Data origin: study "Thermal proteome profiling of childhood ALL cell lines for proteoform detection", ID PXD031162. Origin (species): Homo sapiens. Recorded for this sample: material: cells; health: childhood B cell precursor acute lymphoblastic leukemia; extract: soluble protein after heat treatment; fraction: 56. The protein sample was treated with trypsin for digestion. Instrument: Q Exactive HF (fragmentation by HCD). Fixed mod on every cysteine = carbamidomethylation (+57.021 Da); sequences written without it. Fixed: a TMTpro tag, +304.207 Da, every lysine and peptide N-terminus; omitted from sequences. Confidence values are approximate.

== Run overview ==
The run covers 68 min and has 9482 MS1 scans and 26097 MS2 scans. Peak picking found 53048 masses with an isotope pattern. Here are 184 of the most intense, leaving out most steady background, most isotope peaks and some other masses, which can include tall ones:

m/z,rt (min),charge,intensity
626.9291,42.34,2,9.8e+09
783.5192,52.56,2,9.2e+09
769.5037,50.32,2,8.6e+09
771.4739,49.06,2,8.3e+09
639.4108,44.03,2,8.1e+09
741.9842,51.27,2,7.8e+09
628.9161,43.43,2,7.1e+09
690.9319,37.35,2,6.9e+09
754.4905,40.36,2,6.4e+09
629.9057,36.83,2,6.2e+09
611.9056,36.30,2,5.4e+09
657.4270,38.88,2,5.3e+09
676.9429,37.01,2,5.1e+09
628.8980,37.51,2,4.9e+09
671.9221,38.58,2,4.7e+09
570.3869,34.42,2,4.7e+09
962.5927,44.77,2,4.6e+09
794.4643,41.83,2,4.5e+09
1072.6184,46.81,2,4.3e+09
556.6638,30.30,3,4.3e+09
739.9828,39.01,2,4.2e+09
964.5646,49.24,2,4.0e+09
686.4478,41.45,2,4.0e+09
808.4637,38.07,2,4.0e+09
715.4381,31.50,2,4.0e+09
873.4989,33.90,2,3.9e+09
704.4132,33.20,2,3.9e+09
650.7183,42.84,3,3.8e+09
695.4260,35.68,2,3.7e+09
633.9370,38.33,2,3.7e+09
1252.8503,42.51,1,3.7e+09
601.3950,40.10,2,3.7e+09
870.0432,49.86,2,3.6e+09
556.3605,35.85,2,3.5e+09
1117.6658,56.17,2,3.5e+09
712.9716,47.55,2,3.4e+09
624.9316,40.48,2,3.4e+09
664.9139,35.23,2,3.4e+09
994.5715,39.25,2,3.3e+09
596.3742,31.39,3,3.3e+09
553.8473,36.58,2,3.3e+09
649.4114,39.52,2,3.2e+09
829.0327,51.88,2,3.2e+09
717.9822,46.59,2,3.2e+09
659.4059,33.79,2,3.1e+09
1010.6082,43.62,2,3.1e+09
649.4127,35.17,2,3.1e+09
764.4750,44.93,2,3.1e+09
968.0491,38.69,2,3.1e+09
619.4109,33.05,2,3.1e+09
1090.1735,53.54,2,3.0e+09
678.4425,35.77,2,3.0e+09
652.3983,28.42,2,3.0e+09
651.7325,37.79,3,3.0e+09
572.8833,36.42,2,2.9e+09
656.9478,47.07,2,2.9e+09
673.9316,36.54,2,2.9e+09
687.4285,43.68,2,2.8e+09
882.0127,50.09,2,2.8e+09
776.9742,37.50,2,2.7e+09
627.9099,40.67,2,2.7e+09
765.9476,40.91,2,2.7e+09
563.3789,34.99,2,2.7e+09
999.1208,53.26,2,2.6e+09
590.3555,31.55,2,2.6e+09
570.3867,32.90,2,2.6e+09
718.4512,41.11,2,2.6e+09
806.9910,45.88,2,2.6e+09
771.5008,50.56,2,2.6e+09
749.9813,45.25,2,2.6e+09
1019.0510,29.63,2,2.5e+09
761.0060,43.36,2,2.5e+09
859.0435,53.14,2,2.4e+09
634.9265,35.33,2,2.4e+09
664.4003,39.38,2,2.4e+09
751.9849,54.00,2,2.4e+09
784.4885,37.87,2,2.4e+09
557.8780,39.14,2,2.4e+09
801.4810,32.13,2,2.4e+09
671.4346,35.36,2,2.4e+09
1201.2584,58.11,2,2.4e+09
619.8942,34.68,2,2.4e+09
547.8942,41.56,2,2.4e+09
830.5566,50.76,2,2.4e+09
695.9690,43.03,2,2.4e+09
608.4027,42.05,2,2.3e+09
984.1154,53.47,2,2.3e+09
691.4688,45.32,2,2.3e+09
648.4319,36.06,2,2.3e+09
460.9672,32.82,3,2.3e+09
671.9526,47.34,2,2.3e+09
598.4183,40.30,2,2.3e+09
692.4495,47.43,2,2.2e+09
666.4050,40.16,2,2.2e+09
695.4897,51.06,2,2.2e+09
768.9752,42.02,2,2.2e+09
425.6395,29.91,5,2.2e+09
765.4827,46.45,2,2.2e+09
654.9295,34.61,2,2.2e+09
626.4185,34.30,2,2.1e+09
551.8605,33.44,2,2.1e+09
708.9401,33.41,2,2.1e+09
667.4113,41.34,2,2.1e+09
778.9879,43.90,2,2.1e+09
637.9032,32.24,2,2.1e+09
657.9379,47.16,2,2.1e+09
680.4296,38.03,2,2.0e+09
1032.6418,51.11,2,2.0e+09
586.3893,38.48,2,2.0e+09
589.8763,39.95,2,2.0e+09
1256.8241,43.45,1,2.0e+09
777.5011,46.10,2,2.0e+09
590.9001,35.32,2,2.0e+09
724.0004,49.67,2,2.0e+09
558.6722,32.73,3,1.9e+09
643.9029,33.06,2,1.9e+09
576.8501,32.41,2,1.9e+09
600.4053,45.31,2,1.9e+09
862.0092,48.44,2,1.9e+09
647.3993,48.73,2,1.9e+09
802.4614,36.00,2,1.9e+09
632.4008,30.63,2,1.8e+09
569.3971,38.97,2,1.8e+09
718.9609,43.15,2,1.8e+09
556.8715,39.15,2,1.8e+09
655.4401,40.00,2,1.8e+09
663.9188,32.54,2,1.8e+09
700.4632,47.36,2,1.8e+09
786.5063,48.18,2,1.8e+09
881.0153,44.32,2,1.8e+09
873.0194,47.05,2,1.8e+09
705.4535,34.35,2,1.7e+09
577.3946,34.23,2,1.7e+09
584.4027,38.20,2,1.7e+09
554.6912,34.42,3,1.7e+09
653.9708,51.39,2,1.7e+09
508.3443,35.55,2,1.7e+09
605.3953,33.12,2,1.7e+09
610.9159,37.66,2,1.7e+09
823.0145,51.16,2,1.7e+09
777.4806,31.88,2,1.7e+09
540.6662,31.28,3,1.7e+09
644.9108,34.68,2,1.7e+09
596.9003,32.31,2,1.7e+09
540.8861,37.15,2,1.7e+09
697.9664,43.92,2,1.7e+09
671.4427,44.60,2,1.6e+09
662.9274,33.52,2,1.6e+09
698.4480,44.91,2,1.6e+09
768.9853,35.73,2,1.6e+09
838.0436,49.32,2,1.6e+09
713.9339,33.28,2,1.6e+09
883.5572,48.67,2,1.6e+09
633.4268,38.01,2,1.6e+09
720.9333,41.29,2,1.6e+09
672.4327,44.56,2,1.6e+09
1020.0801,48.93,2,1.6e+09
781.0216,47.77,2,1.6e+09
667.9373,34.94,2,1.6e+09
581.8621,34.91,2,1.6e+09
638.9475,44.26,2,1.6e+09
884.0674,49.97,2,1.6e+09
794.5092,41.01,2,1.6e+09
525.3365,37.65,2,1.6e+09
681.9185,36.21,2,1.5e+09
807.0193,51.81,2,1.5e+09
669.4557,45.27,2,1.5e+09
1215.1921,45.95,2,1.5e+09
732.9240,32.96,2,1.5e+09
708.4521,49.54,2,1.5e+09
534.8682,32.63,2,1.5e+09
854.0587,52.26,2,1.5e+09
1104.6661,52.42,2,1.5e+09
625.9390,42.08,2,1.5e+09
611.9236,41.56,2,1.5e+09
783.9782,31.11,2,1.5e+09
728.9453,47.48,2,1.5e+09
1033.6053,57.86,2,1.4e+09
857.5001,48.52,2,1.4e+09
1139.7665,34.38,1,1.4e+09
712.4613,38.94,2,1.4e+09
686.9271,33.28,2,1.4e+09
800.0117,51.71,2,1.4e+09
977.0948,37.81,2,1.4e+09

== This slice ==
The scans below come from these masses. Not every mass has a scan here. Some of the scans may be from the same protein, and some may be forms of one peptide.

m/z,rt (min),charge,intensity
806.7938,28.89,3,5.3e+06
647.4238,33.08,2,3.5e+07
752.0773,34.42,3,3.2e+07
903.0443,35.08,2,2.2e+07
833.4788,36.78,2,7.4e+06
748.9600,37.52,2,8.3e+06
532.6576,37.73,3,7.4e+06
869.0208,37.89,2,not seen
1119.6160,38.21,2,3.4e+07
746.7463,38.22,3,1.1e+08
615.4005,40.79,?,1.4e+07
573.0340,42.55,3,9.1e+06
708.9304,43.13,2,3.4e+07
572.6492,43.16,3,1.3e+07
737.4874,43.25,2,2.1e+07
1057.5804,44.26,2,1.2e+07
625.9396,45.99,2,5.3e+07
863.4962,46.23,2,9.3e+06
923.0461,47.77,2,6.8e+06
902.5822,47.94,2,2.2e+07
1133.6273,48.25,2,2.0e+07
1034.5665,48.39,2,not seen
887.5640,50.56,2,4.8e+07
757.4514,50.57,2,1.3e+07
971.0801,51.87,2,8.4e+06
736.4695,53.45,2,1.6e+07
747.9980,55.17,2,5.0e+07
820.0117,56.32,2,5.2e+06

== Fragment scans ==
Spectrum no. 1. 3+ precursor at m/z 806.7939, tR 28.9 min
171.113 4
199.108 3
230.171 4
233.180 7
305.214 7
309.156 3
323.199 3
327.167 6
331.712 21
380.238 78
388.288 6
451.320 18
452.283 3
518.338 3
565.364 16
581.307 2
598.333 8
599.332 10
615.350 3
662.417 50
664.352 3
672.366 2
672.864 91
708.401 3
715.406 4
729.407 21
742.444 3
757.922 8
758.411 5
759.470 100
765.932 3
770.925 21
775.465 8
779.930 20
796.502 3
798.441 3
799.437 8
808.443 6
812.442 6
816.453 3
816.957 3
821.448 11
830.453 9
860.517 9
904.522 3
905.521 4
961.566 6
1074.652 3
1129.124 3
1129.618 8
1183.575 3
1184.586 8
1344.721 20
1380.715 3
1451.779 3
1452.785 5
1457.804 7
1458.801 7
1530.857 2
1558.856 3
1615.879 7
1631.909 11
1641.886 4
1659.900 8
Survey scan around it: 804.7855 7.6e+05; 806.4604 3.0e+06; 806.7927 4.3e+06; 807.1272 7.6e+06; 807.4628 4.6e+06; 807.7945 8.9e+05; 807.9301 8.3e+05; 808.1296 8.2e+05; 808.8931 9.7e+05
Peaks accounted for:
451.320: y1 +K
565.364: y2 +N
662.417: y3 +P
331.712: y3++
759.470: y4 +P
380.238: y4++
860.517: y5 +T
961.566: y6 +T
1074.652: y7 +I
518.338: b2 +GR
615.350: b10++
1344.721: b11 +D
672.864: b11++
1457.804: b12 +I
729.407: b12++
1558.856: b13 +T
779.930: b13++
1659.900: b14 +T
830.453: b14++
323.199: y3-NH3++
742.444: y4-NH3
672.366: y10-NH3++
796.502: b5-NH3
664.352: b11-NH3++
770.925: b13-H2O++
1641.886: b14-H2O
821.448: b14-H2O++
1530.857: a13
1631.909: a14
171.113: internal TP-CO
199.108: internal TP
309.156: internal PPN
305.214: whole tag
1458.801: b12 isotope
Best candidate: GRPVVSGTGNDITTPPNK
Match confidence: 99%

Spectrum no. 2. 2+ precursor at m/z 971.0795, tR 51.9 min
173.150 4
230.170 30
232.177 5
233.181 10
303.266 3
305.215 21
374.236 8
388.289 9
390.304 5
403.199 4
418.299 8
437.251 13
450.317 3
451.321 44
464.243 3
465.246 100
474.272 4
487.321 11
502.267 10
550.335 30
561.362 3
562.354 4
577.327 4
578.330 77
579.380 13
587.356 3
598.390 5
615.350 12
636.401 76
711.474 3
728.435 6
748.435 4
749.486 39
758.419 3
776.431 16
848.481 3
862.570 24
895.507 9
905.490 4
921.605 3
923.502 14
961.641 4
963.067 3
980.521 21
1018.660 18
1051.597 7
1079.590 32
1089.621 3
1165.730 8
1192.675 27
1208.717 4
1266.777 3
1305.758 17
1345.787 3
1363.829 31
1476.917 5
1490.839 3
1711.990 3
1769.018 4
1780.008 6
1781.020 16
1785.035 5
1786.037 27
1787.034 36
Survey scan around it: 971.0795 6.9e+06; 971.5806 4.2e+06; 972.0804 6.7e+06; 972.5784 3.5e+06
Peaks accounted for:
451.321: y1 +K
579.380: y2 +Q
636.401: y3 +G
749.486: y4 +I
862.570: y5 +I
961.641: y6 +V
1018.660: y7 +G
1165.730: y8 +F
1266.777: y9 +T
1363.829: y10 +P
1476.917: y11 +L
465.246: b1 +C
578.330: b2 +L
776.431: b4 +PT
923.502: b5 +F
980.521: b6 +G
1079.590: b7 +V
1192.675: b8 +I
1305.758: b9 +I
1490.839: b11 +GQ
562.354: y2-NH3
758.419: b4-H2O
905.490: b5-H2O
437.251: a1
550.335: a2
748.435: a4
895.507: a5
1051.597: a7
403.199: internal PTFG
502.267: internal PTFGV
615.350: internal PTFGVI
305.215: whole tag
Best candidate: CLPTFGVIIGQK
Match confidence: 99%

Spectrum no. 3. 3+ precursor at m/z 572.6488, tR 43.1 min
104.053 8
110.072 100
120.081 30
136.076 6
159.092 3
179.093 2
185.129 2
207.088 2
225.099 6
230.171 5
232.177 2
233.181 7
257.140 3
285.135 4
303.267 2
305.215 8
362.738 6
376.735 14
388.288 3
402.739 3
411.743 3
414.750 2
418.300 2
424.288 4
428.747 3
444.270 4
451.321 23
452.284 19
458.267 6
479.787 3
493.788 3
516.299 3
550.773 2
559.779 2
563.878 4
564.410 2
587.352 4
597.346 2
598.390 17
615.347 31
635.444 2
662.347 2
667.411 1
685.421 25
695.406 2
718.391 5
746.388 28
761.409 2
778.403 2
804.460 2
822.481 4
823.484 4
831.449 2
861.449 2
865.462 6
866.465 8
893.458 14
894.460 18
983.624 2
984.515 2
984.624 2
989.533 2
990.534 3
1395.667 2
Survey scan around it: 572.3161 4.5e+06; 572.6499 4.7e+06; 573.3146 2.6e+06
Peaks accounted for:
451.321: y1 +K
598.390: y2 +F
685.421: y3 +S
822.481: y4 +H
411.743: y4++
452.284: b1 +F
615.347: b2 +Y
746.388: b3 +M
893.458: b4 +F
667.411: y3-H2O
402.739: y4-H2O++
424.288: a1
587.352: a2
718.391: a3
865.462: a4
207.088: internal HS-H2O
225.099: internal HS
257.140: internal FH-CO
285.135: internal FH
104.053: M immonium
110.072: H immonium
120.081: F immonium
136.076: Y immonium
305.215: whole tag
823.484: y4 isotope
866.465: a4 isotope
894.460: b4 isotope
Best candidate: FYMFHSFK with an M+1 precursor
Match confidence: 99%

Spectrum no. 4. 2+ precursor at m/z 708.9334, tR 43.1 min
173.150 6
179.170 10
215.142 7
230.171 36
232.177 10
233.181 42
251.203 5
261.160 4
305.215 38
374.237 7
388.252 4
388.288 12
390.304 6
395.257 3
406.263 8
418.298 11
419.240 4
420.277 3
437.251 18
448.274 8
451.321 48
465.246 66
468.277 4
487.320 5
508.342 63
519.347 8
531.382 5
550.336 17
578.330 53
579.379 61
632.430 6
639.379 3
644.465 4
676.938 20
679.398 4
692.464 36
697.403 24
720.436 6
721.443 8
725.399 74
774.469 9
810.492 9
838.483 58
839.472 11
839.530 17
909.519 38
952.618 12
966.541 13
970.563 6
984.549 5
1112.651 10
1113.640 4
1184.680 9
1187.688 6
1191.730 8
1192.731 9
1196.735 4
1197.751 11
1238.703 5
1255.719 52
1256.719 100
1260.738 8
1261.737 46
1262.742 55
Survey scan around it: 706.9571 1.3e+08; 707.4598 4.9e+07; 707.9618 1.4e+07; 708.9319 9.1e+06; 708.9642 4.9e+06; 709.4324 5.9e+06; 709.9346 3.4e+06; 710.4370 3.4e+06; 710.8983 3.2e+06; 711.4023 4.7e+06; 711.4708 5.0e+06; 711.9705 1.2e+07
Peaks accounted for:
451.321: y1 +K
508.342: y2 +G
579.379: y3 +A
692.464: y4 +L
839.530: y5 +F
952.618: y6 +L
465.246: b1 +C
578.330: b2 +L
725.399: b3 +F
838.483: b4 +L
909.519: b5 +A
966.541: b6 +G
437.251: a1
550.336: a2
697.403: a3
810.492: a4
261.160: internal LF
305.215: whole tag
Best candidate: CLFLAGK
Match confidence: 99%

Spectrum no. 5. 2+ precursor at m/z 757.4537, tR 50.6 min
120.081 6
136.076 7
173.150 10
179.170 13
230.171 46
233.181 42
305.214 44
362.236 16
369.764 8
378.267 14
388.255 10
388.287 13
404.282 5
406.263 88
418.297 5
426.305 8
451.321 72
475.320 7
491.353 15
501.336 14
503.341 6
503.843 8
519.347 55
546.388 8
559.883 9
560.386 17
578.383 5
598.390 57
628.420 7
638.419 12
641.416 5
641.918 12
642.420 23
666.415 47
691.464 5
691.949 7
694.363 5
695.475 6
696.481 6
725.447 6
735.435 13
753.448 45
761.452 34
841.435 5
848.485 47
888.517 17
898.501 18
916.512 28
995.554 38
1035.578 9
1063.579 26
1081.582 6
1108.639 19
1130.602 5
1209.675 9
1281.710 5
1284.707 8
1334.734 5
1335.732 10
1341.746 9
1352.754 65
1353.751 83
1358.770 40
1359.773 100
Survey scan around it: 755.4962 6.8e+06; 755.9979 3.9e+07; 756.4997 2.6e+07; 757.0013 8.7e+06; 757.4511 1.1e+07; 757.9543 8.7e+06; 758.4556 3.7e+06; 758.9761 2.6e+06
Peaks accounted for:
451.321: y1 +K
598.390: y2 +F
761.452: y3 +Y
848.485: y4 +S
995.554: y5 +F
1108.639: y6 +I
406.263: b1 +T
519.347: b2 +I
666.415: b3 +F
753.448: b4 +S
916.512: b5 +Y
1063.579: b6 +F
501.336: b2-H2O
735.435: b4-H2O
898.501: b5-H2O
378.267: a1
491.353: a2
638.419: a3
888.517: a5
120.081: F immonium
136.076: Y immonium
305.214: whole tag
Best candidate: TIFSYFK
Match confidence: 99%

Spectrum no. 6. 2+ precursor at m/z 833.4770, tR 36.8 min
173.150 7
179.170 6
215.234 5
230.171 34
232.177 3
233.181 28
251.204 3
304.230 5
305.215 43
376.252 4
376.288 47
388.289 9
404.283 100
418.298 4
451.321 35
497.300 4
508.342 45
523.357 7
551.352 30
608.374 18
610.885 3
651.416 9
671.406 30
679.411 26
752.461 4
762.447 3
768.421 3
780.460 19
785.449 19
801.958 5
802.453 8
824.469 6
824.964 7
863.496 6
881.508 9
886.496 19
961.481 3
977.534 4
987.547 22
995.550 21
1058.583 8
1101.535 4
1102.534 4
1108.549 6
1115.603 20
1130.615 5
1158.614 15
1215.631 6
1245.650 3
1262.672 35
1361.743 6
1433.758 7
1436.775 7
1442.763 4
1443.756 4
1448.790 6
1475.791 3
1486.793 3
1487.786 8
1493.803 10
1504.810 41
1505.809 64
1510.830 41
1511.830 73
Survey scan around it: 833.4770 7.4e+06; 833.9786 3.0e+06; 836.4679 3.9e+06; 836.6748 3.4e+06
Peaks accounted for:
451.321: y1 +K
508.342: y2 +G
671.406: y3 +Y
785.449: y4 +N
886.496: y5 +T
987.547: y6 +T
1058.583: y7 +A
1115.603: y8 +G
1262.672: y9 +F
404.283: b1 +V
551.352: b2 +F
608.374: b3 +G
679.411: b4 +A
780.460: b5 +T
881.508: b6 +T
995.550: b7 +N
1158.614: b8 +Y
1215.631: b9 +G
768.421: y4-NH3
1245.650: y9-NH3
762.447: b5-H2O
863.496: b6-H2O
977.534: b7-H2O
376.288: a1
523.357: a2
651.416: a4
752.461: a5
1130.615: a8
824.469: p-H2O++
824.964: p-NH3++
305.215: whole tag
Best candidate: VFGATTNYGK
Match confidence: 99%

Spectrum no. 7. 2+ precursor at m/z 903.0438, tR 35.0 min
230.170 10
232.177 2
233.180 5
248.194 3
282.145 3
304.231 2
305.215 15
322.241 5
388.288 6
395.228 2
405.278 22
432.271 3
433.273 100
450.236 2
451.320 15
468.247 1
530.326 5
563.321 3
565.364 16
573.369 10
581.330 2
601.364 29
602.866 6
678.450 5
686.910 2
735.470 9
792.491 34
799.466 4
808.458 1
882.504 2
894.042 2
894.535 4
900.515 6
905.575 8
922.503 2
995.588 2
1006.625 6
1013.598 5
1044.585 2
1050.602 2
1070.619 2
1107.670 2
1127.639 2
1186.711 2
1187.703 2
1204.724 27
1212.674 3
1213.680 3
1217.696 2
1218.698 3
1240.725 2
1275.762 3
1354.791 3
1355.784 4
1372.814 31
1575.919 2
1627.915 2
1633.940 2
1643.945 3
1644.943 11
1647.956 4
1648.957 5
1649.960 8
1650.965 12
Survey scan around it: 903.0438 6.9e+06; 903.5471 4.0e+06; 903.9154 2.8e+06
Peaks accounted for:
451.320: y1 +K
565.364: y2 +N
678.450: y3 +L
735.470: y4 +G
792.491: y5 +G
905.575: y6 +I
1006.625: y7 +T
1107.670: y8 +T
1204.724: y9 +P
602.866: y9++
1275.762: y10 +A
1372.814: y11 +P
686.910: y11++
433.273: b1 +Q
530.326: b2 +P
601.364: b3 +A
799.466: b5 +PT
900.515: b6 +T
1013.598: b7 +I
1070.619: b8 +G
1127.639: b9 +G
1240.725: b10 +L
1186.711: y9-H2O
1187.703: y9-NH3
1355.784: y11-NH3
882.504: b6-H2O
995.588: b7-H2O
405.278: a1
573.369: a3
894.042: p-H2O++
894.535: p-NH3++
468.247: internal PAPTT
581.330: internal PAPTTI
305.215: whole tag
Best candidate: QPAPTTIGGLNK
Match confidence: 99%

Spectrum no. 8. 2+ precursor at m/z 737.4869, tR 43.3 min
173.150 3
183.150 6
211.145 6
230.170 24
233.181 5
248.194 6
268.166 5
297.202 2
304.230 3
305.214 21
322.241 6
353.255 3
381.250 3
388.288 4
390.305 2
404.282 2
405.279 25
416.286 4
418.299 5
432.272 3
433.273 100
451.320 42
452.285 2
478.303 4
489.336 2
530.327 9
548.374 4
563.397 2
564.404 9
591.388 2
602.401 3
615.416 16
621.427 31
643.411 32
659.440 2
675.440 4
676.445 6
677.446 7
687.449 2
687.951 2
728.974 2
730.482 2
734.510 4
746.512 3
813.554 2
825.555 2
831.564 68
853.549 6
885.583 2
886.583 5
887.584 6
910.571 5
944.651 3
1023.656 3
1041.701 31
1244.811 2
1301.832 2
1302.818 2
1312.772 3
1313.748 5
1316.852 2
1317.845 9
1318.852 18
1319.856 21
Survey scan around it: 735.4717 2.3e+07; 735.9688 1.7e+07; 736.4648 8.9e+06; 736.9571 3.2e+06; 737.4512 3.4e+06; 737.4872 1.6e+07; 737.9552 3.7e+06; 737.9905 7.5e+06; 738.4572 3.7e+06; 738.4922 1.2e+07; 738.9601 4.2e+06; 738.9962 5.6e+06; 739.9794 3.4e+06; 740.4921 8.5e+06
Peaks accounted for:
451.320: y1 +K
564.404: y2 +L
621.427: y3 +G
734.510: y4 +L
831.564: y5 +P
416.286: y5++
944.651: y6 +L
1041.701: y7 +P
433.273: b1 +Q
530.327: b2 +P
643.411: b3 +L
853.549: b5 +PL
910.571: b6 +G
1023.656: b7 +L
405.279: a1
615.416: a3
825.555: a5
728.974: p-NH3++
183.150: internal PL-CO
211.145: internal PL
268.166: internal PLG
381.250: internal LPLG
478.303: internal PLPLG
591.388: internal PLPLGL
305.214: whole tag
Best candidate: QPLPLGLK
Match confidence: 90%
Next best: QPLPLGIK (10%)
Leucine and isoleucine cannot be told apart here.

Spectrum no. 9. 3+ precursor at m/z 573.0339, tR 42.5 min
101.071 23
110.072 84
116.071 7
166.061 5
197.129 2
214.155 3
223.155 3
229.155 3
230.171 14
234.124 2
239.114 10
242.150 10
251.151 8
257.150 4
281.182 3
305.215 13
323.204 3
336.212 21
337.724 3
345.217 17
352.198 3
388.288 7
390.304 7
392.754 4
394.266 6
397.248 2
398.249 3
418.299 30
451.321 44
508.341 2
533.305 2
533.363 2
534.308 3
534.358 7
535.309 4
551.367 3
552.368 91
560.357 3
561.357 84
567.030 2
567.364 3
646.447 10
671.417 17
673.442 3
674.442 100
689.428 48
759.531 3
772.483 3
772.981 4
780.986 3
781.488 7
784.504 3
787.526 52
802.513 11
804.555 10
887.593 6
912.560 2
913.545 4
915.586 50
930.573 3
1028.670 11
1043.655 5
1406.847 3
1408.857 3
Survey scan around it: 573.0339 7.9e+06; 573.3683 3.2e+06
Peaks accounted for:
451.321: y1 +K
552.368: y2 +T
689.428: y3 +H
345.217: y3++
802.513: y4 +I
930.573: y5 +Q
1043.655: y6 +L
418.299: b1 +L
561.357: b2 +E[Methyl]
674.442: b3 +I
787.526: b4 +L
915.586: b5 +Q
1028.670: b6 +I
534.358: y2-H2O
671.417: y3-H2O
336.212: y3-H2O++
784.504: y4-H2O
392.754: y4-H2O++
912.560: y5-H2O
913.545: y5-NH3
390.304: a1
533.363: a2
646.447: a3
759.531: a4
887.593: a5
567.030: p-H2O+++
567.364: p-NH3+++
214.155: internal LQ-CO
223.155: internal IH-CO
229.155: internal E[Methyl]I-CO
239.114: internal HT
242.150: internal LQ
251.151: internal IH
257.150: internal E[Methyl]I
352.198: internal IHT
101.071: Q immonium
110.072: H immonium
305.215: whole tag
Best candidate: LE[Methyl]ILQIHTK
Match confidence: 90%

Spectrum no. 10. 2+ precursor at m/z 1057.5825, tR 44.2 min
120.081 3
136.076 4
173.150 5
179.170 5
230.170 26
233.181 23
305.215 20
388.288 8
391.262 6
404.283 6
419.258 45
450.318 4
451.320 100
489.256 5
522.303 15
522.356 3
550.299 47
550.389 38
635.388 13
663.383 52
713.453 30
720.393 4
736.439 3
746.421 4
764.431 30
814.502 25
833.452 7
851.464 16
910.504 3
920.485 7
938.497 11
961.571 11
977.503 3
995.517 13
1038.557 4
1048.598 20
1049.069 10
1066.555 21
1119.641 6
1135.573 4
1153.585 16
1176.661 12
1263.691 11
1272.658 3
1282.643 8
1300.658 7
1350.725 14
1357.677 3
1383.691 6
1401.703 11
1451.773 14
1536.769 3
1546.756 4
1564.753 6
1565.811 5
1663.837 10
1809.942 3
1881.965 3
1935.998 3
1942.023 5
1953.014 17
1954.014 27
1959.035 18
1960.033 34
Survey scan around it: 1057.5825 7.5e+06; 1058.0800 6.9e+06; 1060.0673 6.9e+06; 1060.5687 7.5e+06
Peaks accounted for:
451.320: y1 +K
550.389: y2 +V
713.453: y3 +Y
814.502: y4 +T
961.571: y5 +F
1048.598: y6 +S
1119.641: y7 +A
1176.661: y8 +G
1263.691: y9 +S
1350.725: y10 +S
1451.773: y11 +T
419.258: b1 +N
550.299: b2 +M
663.383: b3 +L
764.431: b4 +T
851.464: b5 +S
938.497: b6 +S
995.517: b7 +G
1066.555: b8 +A
1153.585: b9 +S
1300.658: b10 +F
1401.703: b11 +T
1564.753: b12 +Y
1663.837: b13 +V
746.421: b4-H2O
833.452: b5-H2O
920.485: b6-H2O
977.503: b7-H2O
1135.573: b9-H2O
1282.643: b10-H2O
1383.691: b11-H2O
1546.756: b12-H2O
391.262: a1
522.303: a2
635.388: a3
736.439: a4
910.504: a6
1038.557: a8
1272.658: a10
1536.769: a12
1049.069: p-NH3++
120.081: F immonium
136.076: Y immonium
305.215: whole tag
Best candidate: NMLTSSGASFTYVK
Match confidence: 99%

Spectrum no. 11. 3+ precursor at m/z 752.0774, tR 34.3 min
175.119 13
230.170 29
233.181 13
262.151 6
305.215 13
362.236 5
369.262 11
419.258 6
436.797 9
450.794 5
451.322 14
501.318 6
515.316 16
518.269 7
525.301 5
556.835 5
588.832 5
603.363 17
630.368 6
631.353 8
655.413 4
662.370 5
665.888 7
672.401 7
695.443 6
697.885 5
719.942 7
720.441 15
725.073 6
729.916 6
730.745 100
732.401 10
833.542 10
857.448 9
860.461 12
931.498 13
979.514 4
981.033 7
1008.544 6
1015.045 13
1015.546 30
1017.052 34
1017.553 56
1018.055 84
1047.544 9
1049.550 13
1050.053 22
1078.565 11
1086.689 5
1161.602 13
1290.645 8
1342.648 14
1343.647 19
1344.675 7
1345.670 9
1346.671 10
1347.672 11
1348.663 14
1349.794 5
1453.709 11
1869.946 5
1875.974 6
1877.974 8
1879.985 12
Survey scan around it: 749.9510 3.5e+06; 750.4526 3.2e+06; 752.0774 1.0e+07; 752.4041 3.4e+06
Peaks accounted for:
175.119: y1 +R
262.151: y2 +S
518.269: y4 +QQ
631.353: y5 +L
732.401: y6 +T
860.461: y7 +Q
931.498: y8 +A
1078.565: y9 +F
369.262: b1++ +K
450.794: b2++ +Y
515.316: b3++ +E
588.832: b4++ +M[Oxidation]
662.370: b5++ +F
697.885: b6++ +A
1161.602: y10-CH4SO
1290.645: y11-CH4SO
1453.709: y12-CH4SO
730.745: p-CH4SO+++
305.215: whole tag
Best candidate: KYEM[Oxidation]FAQTLQQSR
Match confidence: 90%

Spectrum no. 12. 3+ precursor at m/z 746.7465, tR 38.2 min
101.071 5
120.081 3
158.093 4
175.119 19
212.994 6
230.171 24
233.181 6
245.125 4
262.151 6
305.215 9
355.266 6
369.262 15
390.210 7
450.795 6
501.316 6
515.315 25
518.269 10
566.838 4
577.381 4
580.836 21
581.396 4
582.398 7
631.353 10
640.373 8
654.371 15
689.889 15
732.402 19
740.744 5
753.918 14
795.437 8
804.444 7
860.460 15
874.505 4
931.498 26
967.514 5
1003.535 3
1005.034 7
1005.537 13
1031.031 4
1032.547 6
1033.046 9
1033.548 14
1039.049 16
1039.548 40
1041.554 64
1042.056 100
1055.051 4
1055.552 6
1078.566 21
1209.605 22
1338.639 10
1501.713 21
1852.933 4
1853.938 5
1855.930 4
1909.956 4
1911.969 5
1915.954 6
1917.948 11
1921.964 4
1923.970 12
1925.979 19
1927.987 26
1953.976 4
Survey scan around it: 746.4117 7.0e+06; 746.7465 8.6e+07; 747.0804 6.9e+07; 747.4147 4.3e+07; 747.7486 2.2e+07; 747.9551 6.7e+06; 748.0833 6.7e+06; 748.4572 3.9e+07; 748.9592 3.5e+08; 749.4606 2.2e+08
Against scan 11, the neutral mass is about 15.99 Da lighter. The peaks in common include that scan's y1, y2, y4, y5, y6, y7, y8 and y9. Shifted by that mass, divided by the ion's charge: that scan's b4++ to 580.836, b5++ to 654.371, b6++ to 689.889.
Peaks accounted for:
175.119: y1 +R
262.151: y2 +S
390.210: y3 +Q
518.269: y4 +Q
631.353: y5 +L
732.402: y6 +T
860.460: y7 +Q
931.498: y8 +A
1078.566: y9 +F
1209.605: y10 +M
1338.639: y11 +E
1501.713: y12 +Y
369.262: b1++ +K
450.795: b2++ +Y
515.315: b3++ +E
580.836: b4++ +M
654.371: b5++ +F
689.889: b6++ +A
753.918: b7++ +Q
804.444: b8++ +T
158.093: y1-NH3
245.125: y2-NH3
795.437: b8-H2O++
740.744: p-H2O+++
101.071: Q immonium
120.081: F immonium
305.215: whole tag
Best candidate: KYEMFAQTLQQSR
Match confidence: 99%

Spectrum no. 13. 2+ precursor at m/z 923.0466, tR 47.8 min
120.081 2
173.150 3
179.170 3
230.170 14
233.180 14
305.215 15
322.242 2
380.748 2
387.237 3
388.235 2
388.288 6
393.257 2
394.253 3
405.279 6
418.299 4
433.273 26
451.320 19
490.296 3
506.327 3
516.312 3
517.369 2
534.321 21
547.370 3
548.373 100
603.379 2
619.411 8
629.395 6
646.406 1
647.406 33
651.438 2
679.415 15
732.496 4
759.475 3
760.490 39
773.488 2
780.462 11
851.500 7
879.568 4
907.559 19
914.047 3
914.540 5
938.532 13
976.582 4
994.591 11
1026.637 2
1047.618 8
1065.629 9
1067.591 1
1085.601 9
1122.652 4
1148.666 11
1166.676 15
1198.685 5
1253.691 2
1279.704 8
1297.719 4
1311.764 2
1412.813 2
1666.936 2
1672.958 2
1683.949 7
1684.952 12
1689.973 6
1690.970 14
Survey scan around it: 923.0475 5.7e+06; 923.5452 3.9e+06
Peaks accounted for:
451.320: y1 +K
548.373: y2 +P
679.415: y3 +M
780.462: y4 +T
851.500: y5 +A
938.532: y6 +S
1085.601: y7 +F
1198.685: y8 +L
1311.764: y9 +L
1412.813: y10 +T
433.273: b1 +Q
534.321: b2 +T
647.406: b3 +L
760.490: b4 +L
907.559: b5 +F
994.591: b6 +S
1065.629: b7 +A
1166.676: b8 +T
1297.719: b9 +M
1067.591: y7-H2O
516.312: b2-H2O
629.395: b3-H2O
976.582: b6-H2O
1047.618: b7-H2O
1148.666: b8-H2O
1279.704: b9-H2O
405.279: a1
506.327: a2
619.411: a3
732.496: a4
879.568: a5
914.047: p-H2O++
914.540: p-NH3++
120.081: F immonium
305.215: whole tag
Best candidate: QTLLFSATMPK
Match confidence: 99%

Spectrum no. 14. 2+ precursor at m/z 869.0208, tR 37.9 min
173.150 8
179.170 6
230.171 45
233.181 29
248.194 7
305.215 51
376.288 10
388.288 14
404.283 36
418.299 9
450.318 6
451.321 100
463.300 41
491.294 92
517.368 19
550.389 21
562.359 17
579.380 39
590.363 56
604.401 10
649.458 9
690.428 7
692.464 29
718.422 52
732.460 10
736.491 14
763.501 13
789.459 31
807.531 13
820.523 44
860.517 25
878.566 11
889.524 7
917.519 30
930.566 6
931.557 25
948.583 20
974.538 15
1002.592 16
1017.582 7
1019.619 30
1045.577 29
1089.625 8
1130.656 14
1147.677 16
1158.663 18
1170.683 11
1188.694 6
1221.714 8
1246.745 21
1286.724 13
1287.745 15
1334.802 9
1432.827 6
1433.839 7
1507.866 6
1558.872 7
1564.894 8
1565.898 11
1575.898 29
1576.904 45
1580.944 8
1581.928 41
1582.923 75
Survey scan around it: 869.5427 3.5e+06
Peaks accounted for:
451.321: y1 +K
579.380: y2 +Q
692.464: y3 +L
763.501: y4 +A
820.523: y5 +G
948.583: y6 +Q
1019.619: y7 +A
1147.677: y8 +Q
1246.745: y9 +V
491.294: b1 +W
590.363: b2 +V
718.422: b3 +Q
789.459: b4 +A
917.519: b5 +Q
974.538: b6 +G
1045.577: b7 +A
1158.663: b8 +L
1286.724: b9 +Q
931.557: y6-NH3
1002.592: y7-NH3
1130.656: y8-NH3
463.300: a1
690.428: a3
889.524: a5
1017.582: a7
305.215: whole tag
Best candidate: WVQAQGALQK
Match confidence: 99%

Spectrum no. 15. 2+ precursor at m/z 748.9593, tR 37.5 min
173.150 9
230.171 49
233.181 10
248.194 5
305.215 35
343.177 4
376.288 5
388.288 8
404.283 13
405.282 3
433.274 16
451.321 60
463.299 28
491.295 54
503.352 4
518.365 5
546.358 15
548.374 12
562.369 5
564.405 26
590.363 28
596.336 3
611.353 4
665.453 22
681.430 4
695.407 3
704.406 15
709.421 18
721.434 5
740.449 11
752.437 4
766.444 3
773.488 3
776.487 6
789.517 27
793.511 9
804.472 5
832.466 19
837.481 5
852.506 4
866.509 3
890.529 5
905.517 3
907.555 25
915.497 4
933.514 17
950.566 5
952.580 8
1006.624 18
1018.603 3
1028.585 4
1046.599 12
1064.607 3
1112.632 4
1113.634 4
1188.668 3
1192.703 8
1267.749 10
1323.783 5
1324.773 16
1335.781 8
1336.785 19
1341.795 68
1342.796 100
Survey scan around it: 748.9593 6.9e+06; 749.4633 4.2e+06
Peaks accounted for:
451.321: y1 +K
564.405: y2 +L
665.453: y3 +T
793.511: y4 +Q
907.555: y5 +N
1006.624: y6 +V
491.295: b1 +W
590.363: b2 +V
704.406: b3 +N
832.466: b4 +Q
933.514: b5 +T
1046.599: b6 +L
776.487: y4-NH3
890.529: y5-NH3
915.497: b5-H2O
1028.585: b6-H2O
463.299: a1
562.369: a2
804.472: a4
905.517: a5
1018.603: a6
740.449: p-NH3++
305.215: whole tag
Best candidate: WVNQTLK
Match confidence: 99%

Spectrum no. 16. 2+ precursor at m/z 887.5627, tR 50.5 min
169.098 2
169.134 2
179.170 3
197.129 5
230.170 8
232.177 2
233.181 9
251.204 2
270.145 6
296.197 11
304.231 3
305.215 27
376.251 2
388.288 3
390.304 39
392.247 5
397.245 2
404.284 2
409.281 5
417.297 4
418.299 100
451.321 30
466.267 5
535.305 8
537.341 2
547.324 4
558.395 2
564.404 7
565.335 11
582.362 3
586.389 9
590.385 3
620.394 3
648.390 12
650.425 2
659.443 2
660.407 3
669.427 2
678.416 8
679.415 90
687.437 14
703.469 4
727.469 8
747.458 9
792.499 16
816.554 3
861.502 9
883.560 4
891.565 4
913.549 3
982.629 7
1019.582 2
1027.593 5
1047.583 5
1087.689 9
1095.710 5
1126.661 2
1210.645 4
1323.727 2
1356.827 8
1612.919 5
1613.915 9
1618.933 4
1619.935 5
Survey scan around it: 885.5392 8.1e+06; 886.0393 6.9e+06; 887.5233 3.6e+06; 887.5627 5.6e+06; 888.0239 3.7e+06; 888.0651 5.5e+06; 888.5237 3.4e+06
Peaks accounted for:
451.321: y1 +K
582.362: y2 +M
679.415: y3 +P
792.499: y4 +I
891.565: y5 +V
1087.689: y7 +PV
1356.827: y10 +PAT
418.299: b1 +I
586.389: b3 +PA
687.437: b4 +T
883.560: b6 +PV
982.629: b7 +V
1095.710: b8 +I
565.335: y2-NH3
669.427: b4-H2O
390.304: a1
558.395: a3
659.443: a4
169.098: internal PA
169.134: internal PV-CO
197.129: internal PV
270.145: internal PAT
296.197: internal PVV
397.245: internal TPVV
409.281: internal PVVI
466.267: internal PATPV
305.215: whole tag
Best candidate: IPATPVVIPMK
Match confidence: 99%

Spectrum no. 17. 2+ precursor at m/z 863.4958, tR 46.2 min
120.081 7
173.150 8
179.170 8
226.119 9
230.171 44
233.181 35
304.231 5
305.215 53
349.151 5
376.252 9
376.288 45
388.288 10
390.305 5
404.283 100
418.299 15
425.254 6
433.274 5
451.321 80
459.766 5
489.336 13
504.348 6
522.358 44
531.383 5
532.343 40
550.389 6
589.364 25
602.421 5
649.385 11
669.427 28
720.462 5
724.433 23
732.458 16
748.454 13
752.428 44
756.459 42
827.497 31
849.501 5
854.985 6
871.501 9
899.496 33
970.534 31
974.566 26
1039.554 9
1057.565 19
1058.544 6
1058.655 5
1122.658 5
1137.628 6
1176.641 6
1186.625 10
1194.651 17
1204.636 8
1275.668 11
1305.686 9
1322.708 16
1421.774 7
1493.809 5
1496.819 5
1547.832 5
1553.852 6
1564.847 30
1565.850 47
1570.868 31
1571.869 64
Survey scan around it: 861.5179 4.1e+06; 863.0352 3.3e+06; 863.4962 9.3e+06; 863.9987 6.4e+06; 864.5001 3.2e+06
Peaks accounted for:
451.321: y1 +K
522.358: y2 +A
669.427: y3 +F
756.459: y4 +S
827.497: y5 +A
974.566: y6 +F
1137.628: y7 +Y
1194.651: y8 +G
1322.708: y9 +Q
404.283: b1 +V
532.343: b2 +Q
589.364: b3 +G
752.428: b4 +Y
899.496: b5 +F
970.534: b6 +A
1057.565: b7 +S
1204.636: b8 +F
1275.668: b9 +A
1176.641: y8-H2O
1305.686: y9-NH3
1039.554: b7-H2O
1186.625: b8-H2O
376.288: a1
504.348: a2
724.433: a4
871.501: a5
854.985: p-NH3++
349.151: internal QGY
120.081: F immonium
305.215: whole tag
Best candidate: VQGYFASFAK
Match confidence: 99%

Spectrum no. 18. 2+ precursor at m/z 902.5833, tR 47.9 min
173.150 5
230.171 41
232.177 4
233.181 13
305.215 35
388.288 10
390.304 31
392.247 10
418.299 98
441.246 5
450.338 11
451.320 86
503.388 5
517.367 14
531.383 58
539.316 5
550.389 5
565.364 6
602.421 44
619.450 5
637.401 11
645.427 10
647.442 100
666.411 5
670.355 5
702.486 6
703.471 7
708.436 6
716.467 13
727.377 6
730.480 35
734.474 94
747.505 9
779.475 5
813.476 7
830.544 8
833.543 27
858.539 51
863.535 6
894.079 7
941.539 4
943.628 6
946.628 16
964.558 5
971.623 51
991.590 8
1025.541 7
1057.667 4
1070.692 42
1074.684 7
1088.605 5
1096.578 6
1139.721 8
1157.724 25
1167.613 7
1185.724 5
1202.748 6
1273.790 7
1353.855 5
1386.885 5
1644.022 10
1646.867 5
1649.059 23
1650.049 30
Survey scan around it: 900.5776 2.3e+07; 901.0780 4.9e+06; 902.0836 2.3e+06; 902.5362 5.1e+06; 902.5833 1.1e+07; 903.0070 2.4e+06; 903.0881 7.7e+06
Peaks accounted for:
451.320: y1 +K
550.389: y2 +V
647.442: y3 +P
734.474: y4 +S
833.543: y5 +V
946.628: y6 +L
1074.684: y7 +Q
1202.748: y8 +Q
1273.790: y9 +A
637.401: y9++
418.299: b1 +L
531.383: b2 +L
602.421: b3 +A
730.480: b4 +Q
858.539: b5 +Q
971.623: b6 +L
1070.692: b7 +V
1157.724: b8 +S
1353.855: b10 +PV
716.467: y4-H2O
1057.667: y7-NH3
1185.724: y8-NH3
1139.721: b8-H2O
390.304: a1
503.388: a2
702.486: a4
830.544: a5
943.628: a6
441.246: internal LAQQ
305.215: whole tag
Best candidate: LLAQQLVSPVK
Match confidence: 99%

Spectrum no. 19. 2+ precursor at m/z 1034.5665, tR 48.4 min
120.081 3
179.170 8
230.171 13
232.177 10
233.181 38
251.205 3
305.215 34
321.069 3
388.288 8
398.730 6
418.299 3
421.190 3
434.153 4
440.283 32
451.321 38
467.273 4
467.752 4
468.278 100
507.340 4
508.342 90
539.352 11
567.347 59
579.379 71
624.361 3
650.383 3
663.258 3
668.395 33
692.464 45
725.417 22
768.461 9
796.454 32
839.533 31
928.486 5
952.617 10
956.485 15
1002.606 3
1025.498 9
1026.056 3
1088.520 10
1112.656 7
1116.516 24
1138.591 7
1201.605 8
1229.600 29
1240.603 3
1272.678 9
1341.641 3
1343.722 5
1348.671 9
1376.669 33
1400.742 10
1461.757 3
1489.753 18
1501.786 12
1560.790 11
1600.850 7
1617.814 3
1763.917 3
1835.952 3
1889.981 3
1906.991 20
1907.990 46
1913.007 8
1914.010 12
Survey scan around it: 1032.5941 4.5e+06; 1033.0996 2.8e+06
Against scan 4, the neutral mass is about 651.27 Da heavier. Recurring here: that scan's y1, y2, y3, y4, y5 and y6. Shifted by that mass: that scan's b1 to 1116.516 (b7 here), b2 to 1229.600 (b8 here), b3 to 1376.669 (b9 here), b4 to 1489.753 (b10 here), b5 to 1560.790 (b11 here).
Peaks accounted for:
451.321: y1 +K
508.342: y2 +G
579.379: y3 +A
692.464: y4 +L
839.533: y5 +F
952.617: y6 +L
1112.656: y7 +C
1272.678: y8 +C
1343.722: y9 +A
1400.742: y10 +G
1501.786: y11 +T
1600.850: y12 +V
468.278: b1 +Y
567.347: b2 +V
668.395: b3 +T
725.417: b4 +G
796.454: b5 +A
956.485: b6 +C
1116.516: b7 +C
1229.600: b8 +L
1376.669: b9 +F
1489.753: b10 +L
1560.790: b11 +A
1617.814: b12 +G
650.383: b3-H2O
440.283: a1
539.352: a2
768.461: a5
928.486: a6
1088.520: a7
1201.605: a8
1348.671: a9
1461.757: a10
1026.056: p-NH3++
321.069: internal CC
421.190: internal CLF
434.153: internal CCL
120.081: F immonium
305.215: whole tag
Best candidate: YVTGACCLFLAGK
Match confidence: 99%

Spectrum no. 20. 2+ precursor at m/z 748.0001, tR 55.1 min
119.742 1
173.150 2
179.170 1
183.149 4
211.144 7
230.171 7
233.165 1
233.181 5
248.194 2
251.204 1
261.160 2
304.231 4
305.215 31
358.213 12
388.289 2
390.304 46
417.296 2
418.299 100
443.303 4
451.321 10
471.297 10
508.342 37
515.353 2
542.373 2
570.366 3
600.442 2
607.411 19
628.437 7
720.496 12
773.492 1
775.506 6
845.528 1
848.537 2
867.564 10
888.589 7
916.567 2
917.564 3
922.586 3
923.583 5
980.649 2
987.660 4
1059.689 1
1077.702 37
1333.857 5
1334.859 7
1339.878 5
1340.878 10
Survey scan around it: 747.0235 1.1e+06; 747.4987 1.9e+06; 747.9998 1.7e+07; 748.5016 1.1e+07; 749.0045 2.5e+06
Peaks accounted for:
451.321: y1 +K
508.342: y2 +G
607.411: y3 +V
720.496: y4 +L
867.564: y5 +F
980.649: y6 +L
1077.702: y7 +P
418.299: b1 +I
515.353: b2 +P
628.437: b3 +L
775.506: b4 +F
888.589: b5 +L
987.660: b6 +V
390.304: a1
600.442: a3
183.149: internal PL-CO
211.144: internal PL
233.165: internal LF-CO
261.160: internal LF
358.213: internal PLF
471.297: internal PLFL
570.366: internal PLFLV
305.215: whole tag
Best candidate: IPLFLVGK
Match confidence: 99%

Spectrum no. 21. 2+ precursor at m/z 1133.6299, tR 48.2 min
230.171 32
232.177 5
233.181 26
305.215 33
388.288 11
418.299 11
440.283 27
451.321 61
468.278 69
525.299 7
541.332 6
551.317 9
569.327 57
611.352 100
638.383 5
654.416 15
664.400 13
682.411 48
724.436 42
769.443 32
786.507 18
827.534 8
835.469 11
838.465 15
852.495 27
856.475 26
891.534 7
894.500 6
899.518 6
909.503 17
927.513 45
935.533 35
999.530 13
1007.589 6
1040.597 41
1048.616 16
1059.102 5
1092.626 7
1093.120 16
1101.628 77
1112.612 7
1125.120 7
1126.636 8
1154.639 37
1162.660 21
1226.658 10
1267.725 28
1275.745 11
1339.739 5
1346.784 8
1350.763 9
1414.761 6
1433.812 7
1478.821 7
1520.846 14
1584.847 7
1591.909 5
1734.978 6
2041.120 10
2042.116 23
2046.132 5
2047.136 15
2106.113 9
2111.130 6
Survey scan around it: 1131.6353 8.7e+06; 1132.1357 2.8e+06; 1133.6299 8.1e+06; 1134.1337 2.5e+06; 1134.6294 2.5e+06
Peaks accounted for:
451.321: y1 +K
611.352: y2 +C
724.436: y3 +I
852.495: y4 +Q
999.530: y5 +M[Oxidation]
1112.612: y6 +L
1226.658: y7 +N
1339.739: y8 +L
1584.847: y11 +SSA
468.278: b1 +Y
569.327: b2 +T
682.411: b3 +I
769.443: b4 +S
856.475: b5 +S
927.513: b6 +A
1040.597: b7 +L
1154.639: b8 +N
1267.725: b9 +L
1414.761: b10 +M[Oxidation]
835.469: y4-NH3
935.533: y5-CH4SO
1048.616: y6-CH4SO
1162.660: y7-CH4SO
1275.745: y8-CH4SO
1346.784: y9-CH4SO
1433.812: y10-CH4SO
1520.846: y11-CH4SO
1734.978: y13-CH4SO
551.317: b2-H2O
664.400: b3-H2O
838.465: b5-H2O
909.503: b6-H2O
1350.763: b10-CH4SO
1478.821: b11-CH4SO
1591.909: b12-CH4SO
440.283: a1
541.332: a2
654.416: a3
899.518: a6
1101.628: p-CH4SO++
1125.120: p-NH3++
305.215: whole tag
Best candidate: YTISSALNLM[Oxidation]QICK
Match confidence: 99%

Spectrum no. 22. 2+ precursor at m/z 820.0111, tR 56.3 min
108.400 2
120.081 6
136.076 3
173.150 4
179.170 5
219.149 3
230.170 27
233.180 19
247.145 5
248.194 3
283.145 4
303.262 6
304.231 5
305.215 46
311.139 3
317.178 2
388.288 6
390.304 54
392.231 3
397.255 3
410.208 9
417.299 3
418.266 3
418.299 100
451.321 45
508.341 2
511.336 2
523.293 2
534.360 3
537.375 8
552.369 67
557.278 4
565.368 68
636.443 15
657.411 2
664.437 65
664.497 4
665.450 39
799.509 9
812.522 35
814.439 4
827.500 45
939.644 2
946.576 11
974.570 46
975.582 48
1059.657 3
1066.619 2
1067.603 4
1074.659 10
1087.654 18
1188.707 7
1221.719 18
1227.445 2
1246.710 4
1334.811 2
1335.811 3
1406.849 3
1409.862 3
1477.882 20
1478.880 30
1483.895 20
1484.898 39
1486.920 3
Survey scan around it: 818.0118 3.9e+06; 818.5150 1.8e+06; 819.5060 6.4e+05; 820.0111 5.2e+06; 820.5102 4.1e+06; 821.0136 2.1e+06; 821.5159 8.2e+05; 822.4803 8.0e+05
Peaks accounted for:
451.321: y1 +K
552.369: y2 +T
665.450: y3 +I
812.522: y4 +F
975.582: y5 +Y
1074.659: y6 +V
1221.719: y7 +F
418.299: b1 +I
565.368: b2 +F
664.437: b3 +V
827.500: b4 +Y
974.570: b5 +F
1087.654: b6 +I
1188.707: b7 +T
534.360: y2-H2O
390.304: a1
537.375: a2
636.443: a3
799.509: a4
946.576: a5
1059.657: a6
219.149: internal FV-CO
247.145: internal FV
283.145: internal YF-CO
311.139: internal YF
410.208: internal FVY
523.293: internal VYFI
557.278: internal FVYF
120.081: F immonium
136.076: Y immonium
305.215: whole tag
Best candidate: IFVYFITK
Match confidence: 99%

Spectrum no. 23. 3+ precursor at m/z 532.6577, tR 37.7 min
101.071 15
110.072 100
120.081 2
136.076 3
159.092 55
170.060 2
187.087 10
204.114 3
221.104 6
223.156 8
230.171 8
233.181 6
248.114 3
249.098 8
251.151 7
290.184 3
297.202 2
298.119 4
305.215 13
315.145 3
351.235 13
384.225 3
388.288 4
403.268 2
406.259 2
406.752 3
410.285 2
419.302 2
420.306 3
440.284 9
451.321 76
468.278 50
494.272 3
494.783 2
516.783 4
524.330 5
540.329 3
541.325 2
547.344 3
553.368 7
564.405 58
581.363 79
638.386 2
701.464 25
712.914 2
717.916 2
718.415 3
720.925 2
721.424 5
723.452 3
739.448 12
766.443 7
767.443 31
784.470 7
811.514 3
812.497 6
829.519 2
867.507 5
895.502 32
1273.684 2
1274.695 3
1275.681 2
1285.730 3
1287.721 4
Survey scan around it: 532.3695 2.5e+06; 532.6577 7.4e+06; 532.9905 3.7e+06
Peaks accounted for:
451.321: y1 +K
564.405: y2 +L
701.464: y3 +H
351.235: y3++
829.519: y4 +Q
468.278: b1 +Y
581.363: b2 +L
767.443: b3 +W
895.502: b4 +Q
516.783: b5++ +H
811.514: y4-H2O
812.497: y4-NH3
406.752: y4-NH3++
440.284: a1
553.368: a2
739.448: a3
867.507: a4
223.156: internal HL-CO
251.151: internal HL
315.145: internal WQ
101.071: Q immonium
110.072: H immonium
136.076: Y immonium
159.092: W immonium
305.215: whole tag
Best candidate: YLWQHLK
Match confidence: 99%

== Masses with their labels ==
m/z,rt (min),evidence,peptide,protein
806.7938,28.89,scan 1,GRPVVSGTGNDITTPPNK,MAP4
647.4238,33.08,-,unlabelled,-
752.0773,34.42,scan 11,KYEM[Oxidation]FAQTLQQSR,VCP
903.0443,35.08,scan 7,QPAPTTIGGLNK,MAP4
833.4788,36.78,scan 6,VFGATTNYGK,ZBED1
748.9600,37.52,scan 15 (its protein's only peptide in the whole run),WVNQTLK,PLS1 (rests on one peptide)
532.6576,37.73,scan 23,YLWQHLK,RNF213
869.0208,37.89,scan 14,WVQAQGALQK,HAUS5
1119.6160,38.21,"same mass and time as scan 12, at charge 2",KYEMFAQTLQQSR,VCP
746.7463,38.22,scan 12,KYEMFAQTLQQSR,VCP
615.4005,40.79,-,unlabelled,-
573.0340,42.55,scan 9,LE[Methyl]ILQIHTK,VCP
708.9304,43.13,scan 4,CLFLAGK,CCNK
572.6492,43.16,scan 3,FYMFHSFK with an M+1 precursor,CCNK
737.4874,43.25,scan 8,QPLPLGLK,RPP30 (or a close relative)
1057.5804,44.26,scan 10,NMLTSSGASFTYVK,RNF213
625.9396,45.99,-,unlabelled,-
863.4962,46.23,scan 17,VQGYFASFAK,RNF213
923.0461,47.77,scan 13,QTLLFSATMPK,DDX41
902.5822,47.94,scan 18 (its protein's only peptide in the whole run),LLAQQLVSPVK,MCAT (rests on one peptide)
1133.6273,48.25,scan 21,YTISSALNLM[Oxidation]QICK,RPP30 (or a close relative)
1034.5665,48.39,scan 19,YVTGACCLFLAGK,CCNK
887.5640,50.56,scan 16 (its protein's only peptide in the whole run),IPATPVVIPMK,MDC1 (rests on one peptide)
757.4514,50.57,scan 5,TIFSYFK,DDX41
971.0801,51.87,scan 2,CLPTFGVIIGQK,HSD17B4
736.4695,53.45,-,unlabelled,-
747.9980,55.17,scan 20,IPLFLVGK,RNF213
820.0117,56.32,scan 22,IFVYFITK,RNF213

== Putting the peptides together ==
- Scans 1 and 7: 2 peptides of Microtubule-associated protein 4 (MAP4, P27816). These scans cover residues 674-691 and 727-738 of its 1152 residues.
- Scans 3, 4 and 19: 3 peptides of Cyclin-K (CCNK, O75909). These scans cover residues 81-88 and 93-105 of its 580 residues.
- Scans 5 and 13: 2 peptides of Probable ATP-dependent RNA helicase DDX41 (DDX41, Q9UJV9). These scans cover residues 360-366 and 370-380 of its 622 residues.
- Scans 8 and 21: 2 peptides of Isoform 2 of Ribonuclease P protein subunit p30 (RPP30, P78346-2). These scans cover residues 168-181 and 284-291 of its 322 residues. Each could also come from a close relative.
- Scans 9, 11 and 12: 2 peptides of Transitional endoplasmic reticulum ATPase (VCP, P55072). These scans cover residues 378-386 and 754-766 of its 806 residues.
- Scans 10, 17, 20, 22 and 23: 5 peptides of E3 ubiquitin-protein ligase RNF213 (RNF213, Q63HN8). These scans cover residues 589-595, 921-934, 2763-2770, 2928-2937 and 3412-3419 of its 5207 residues.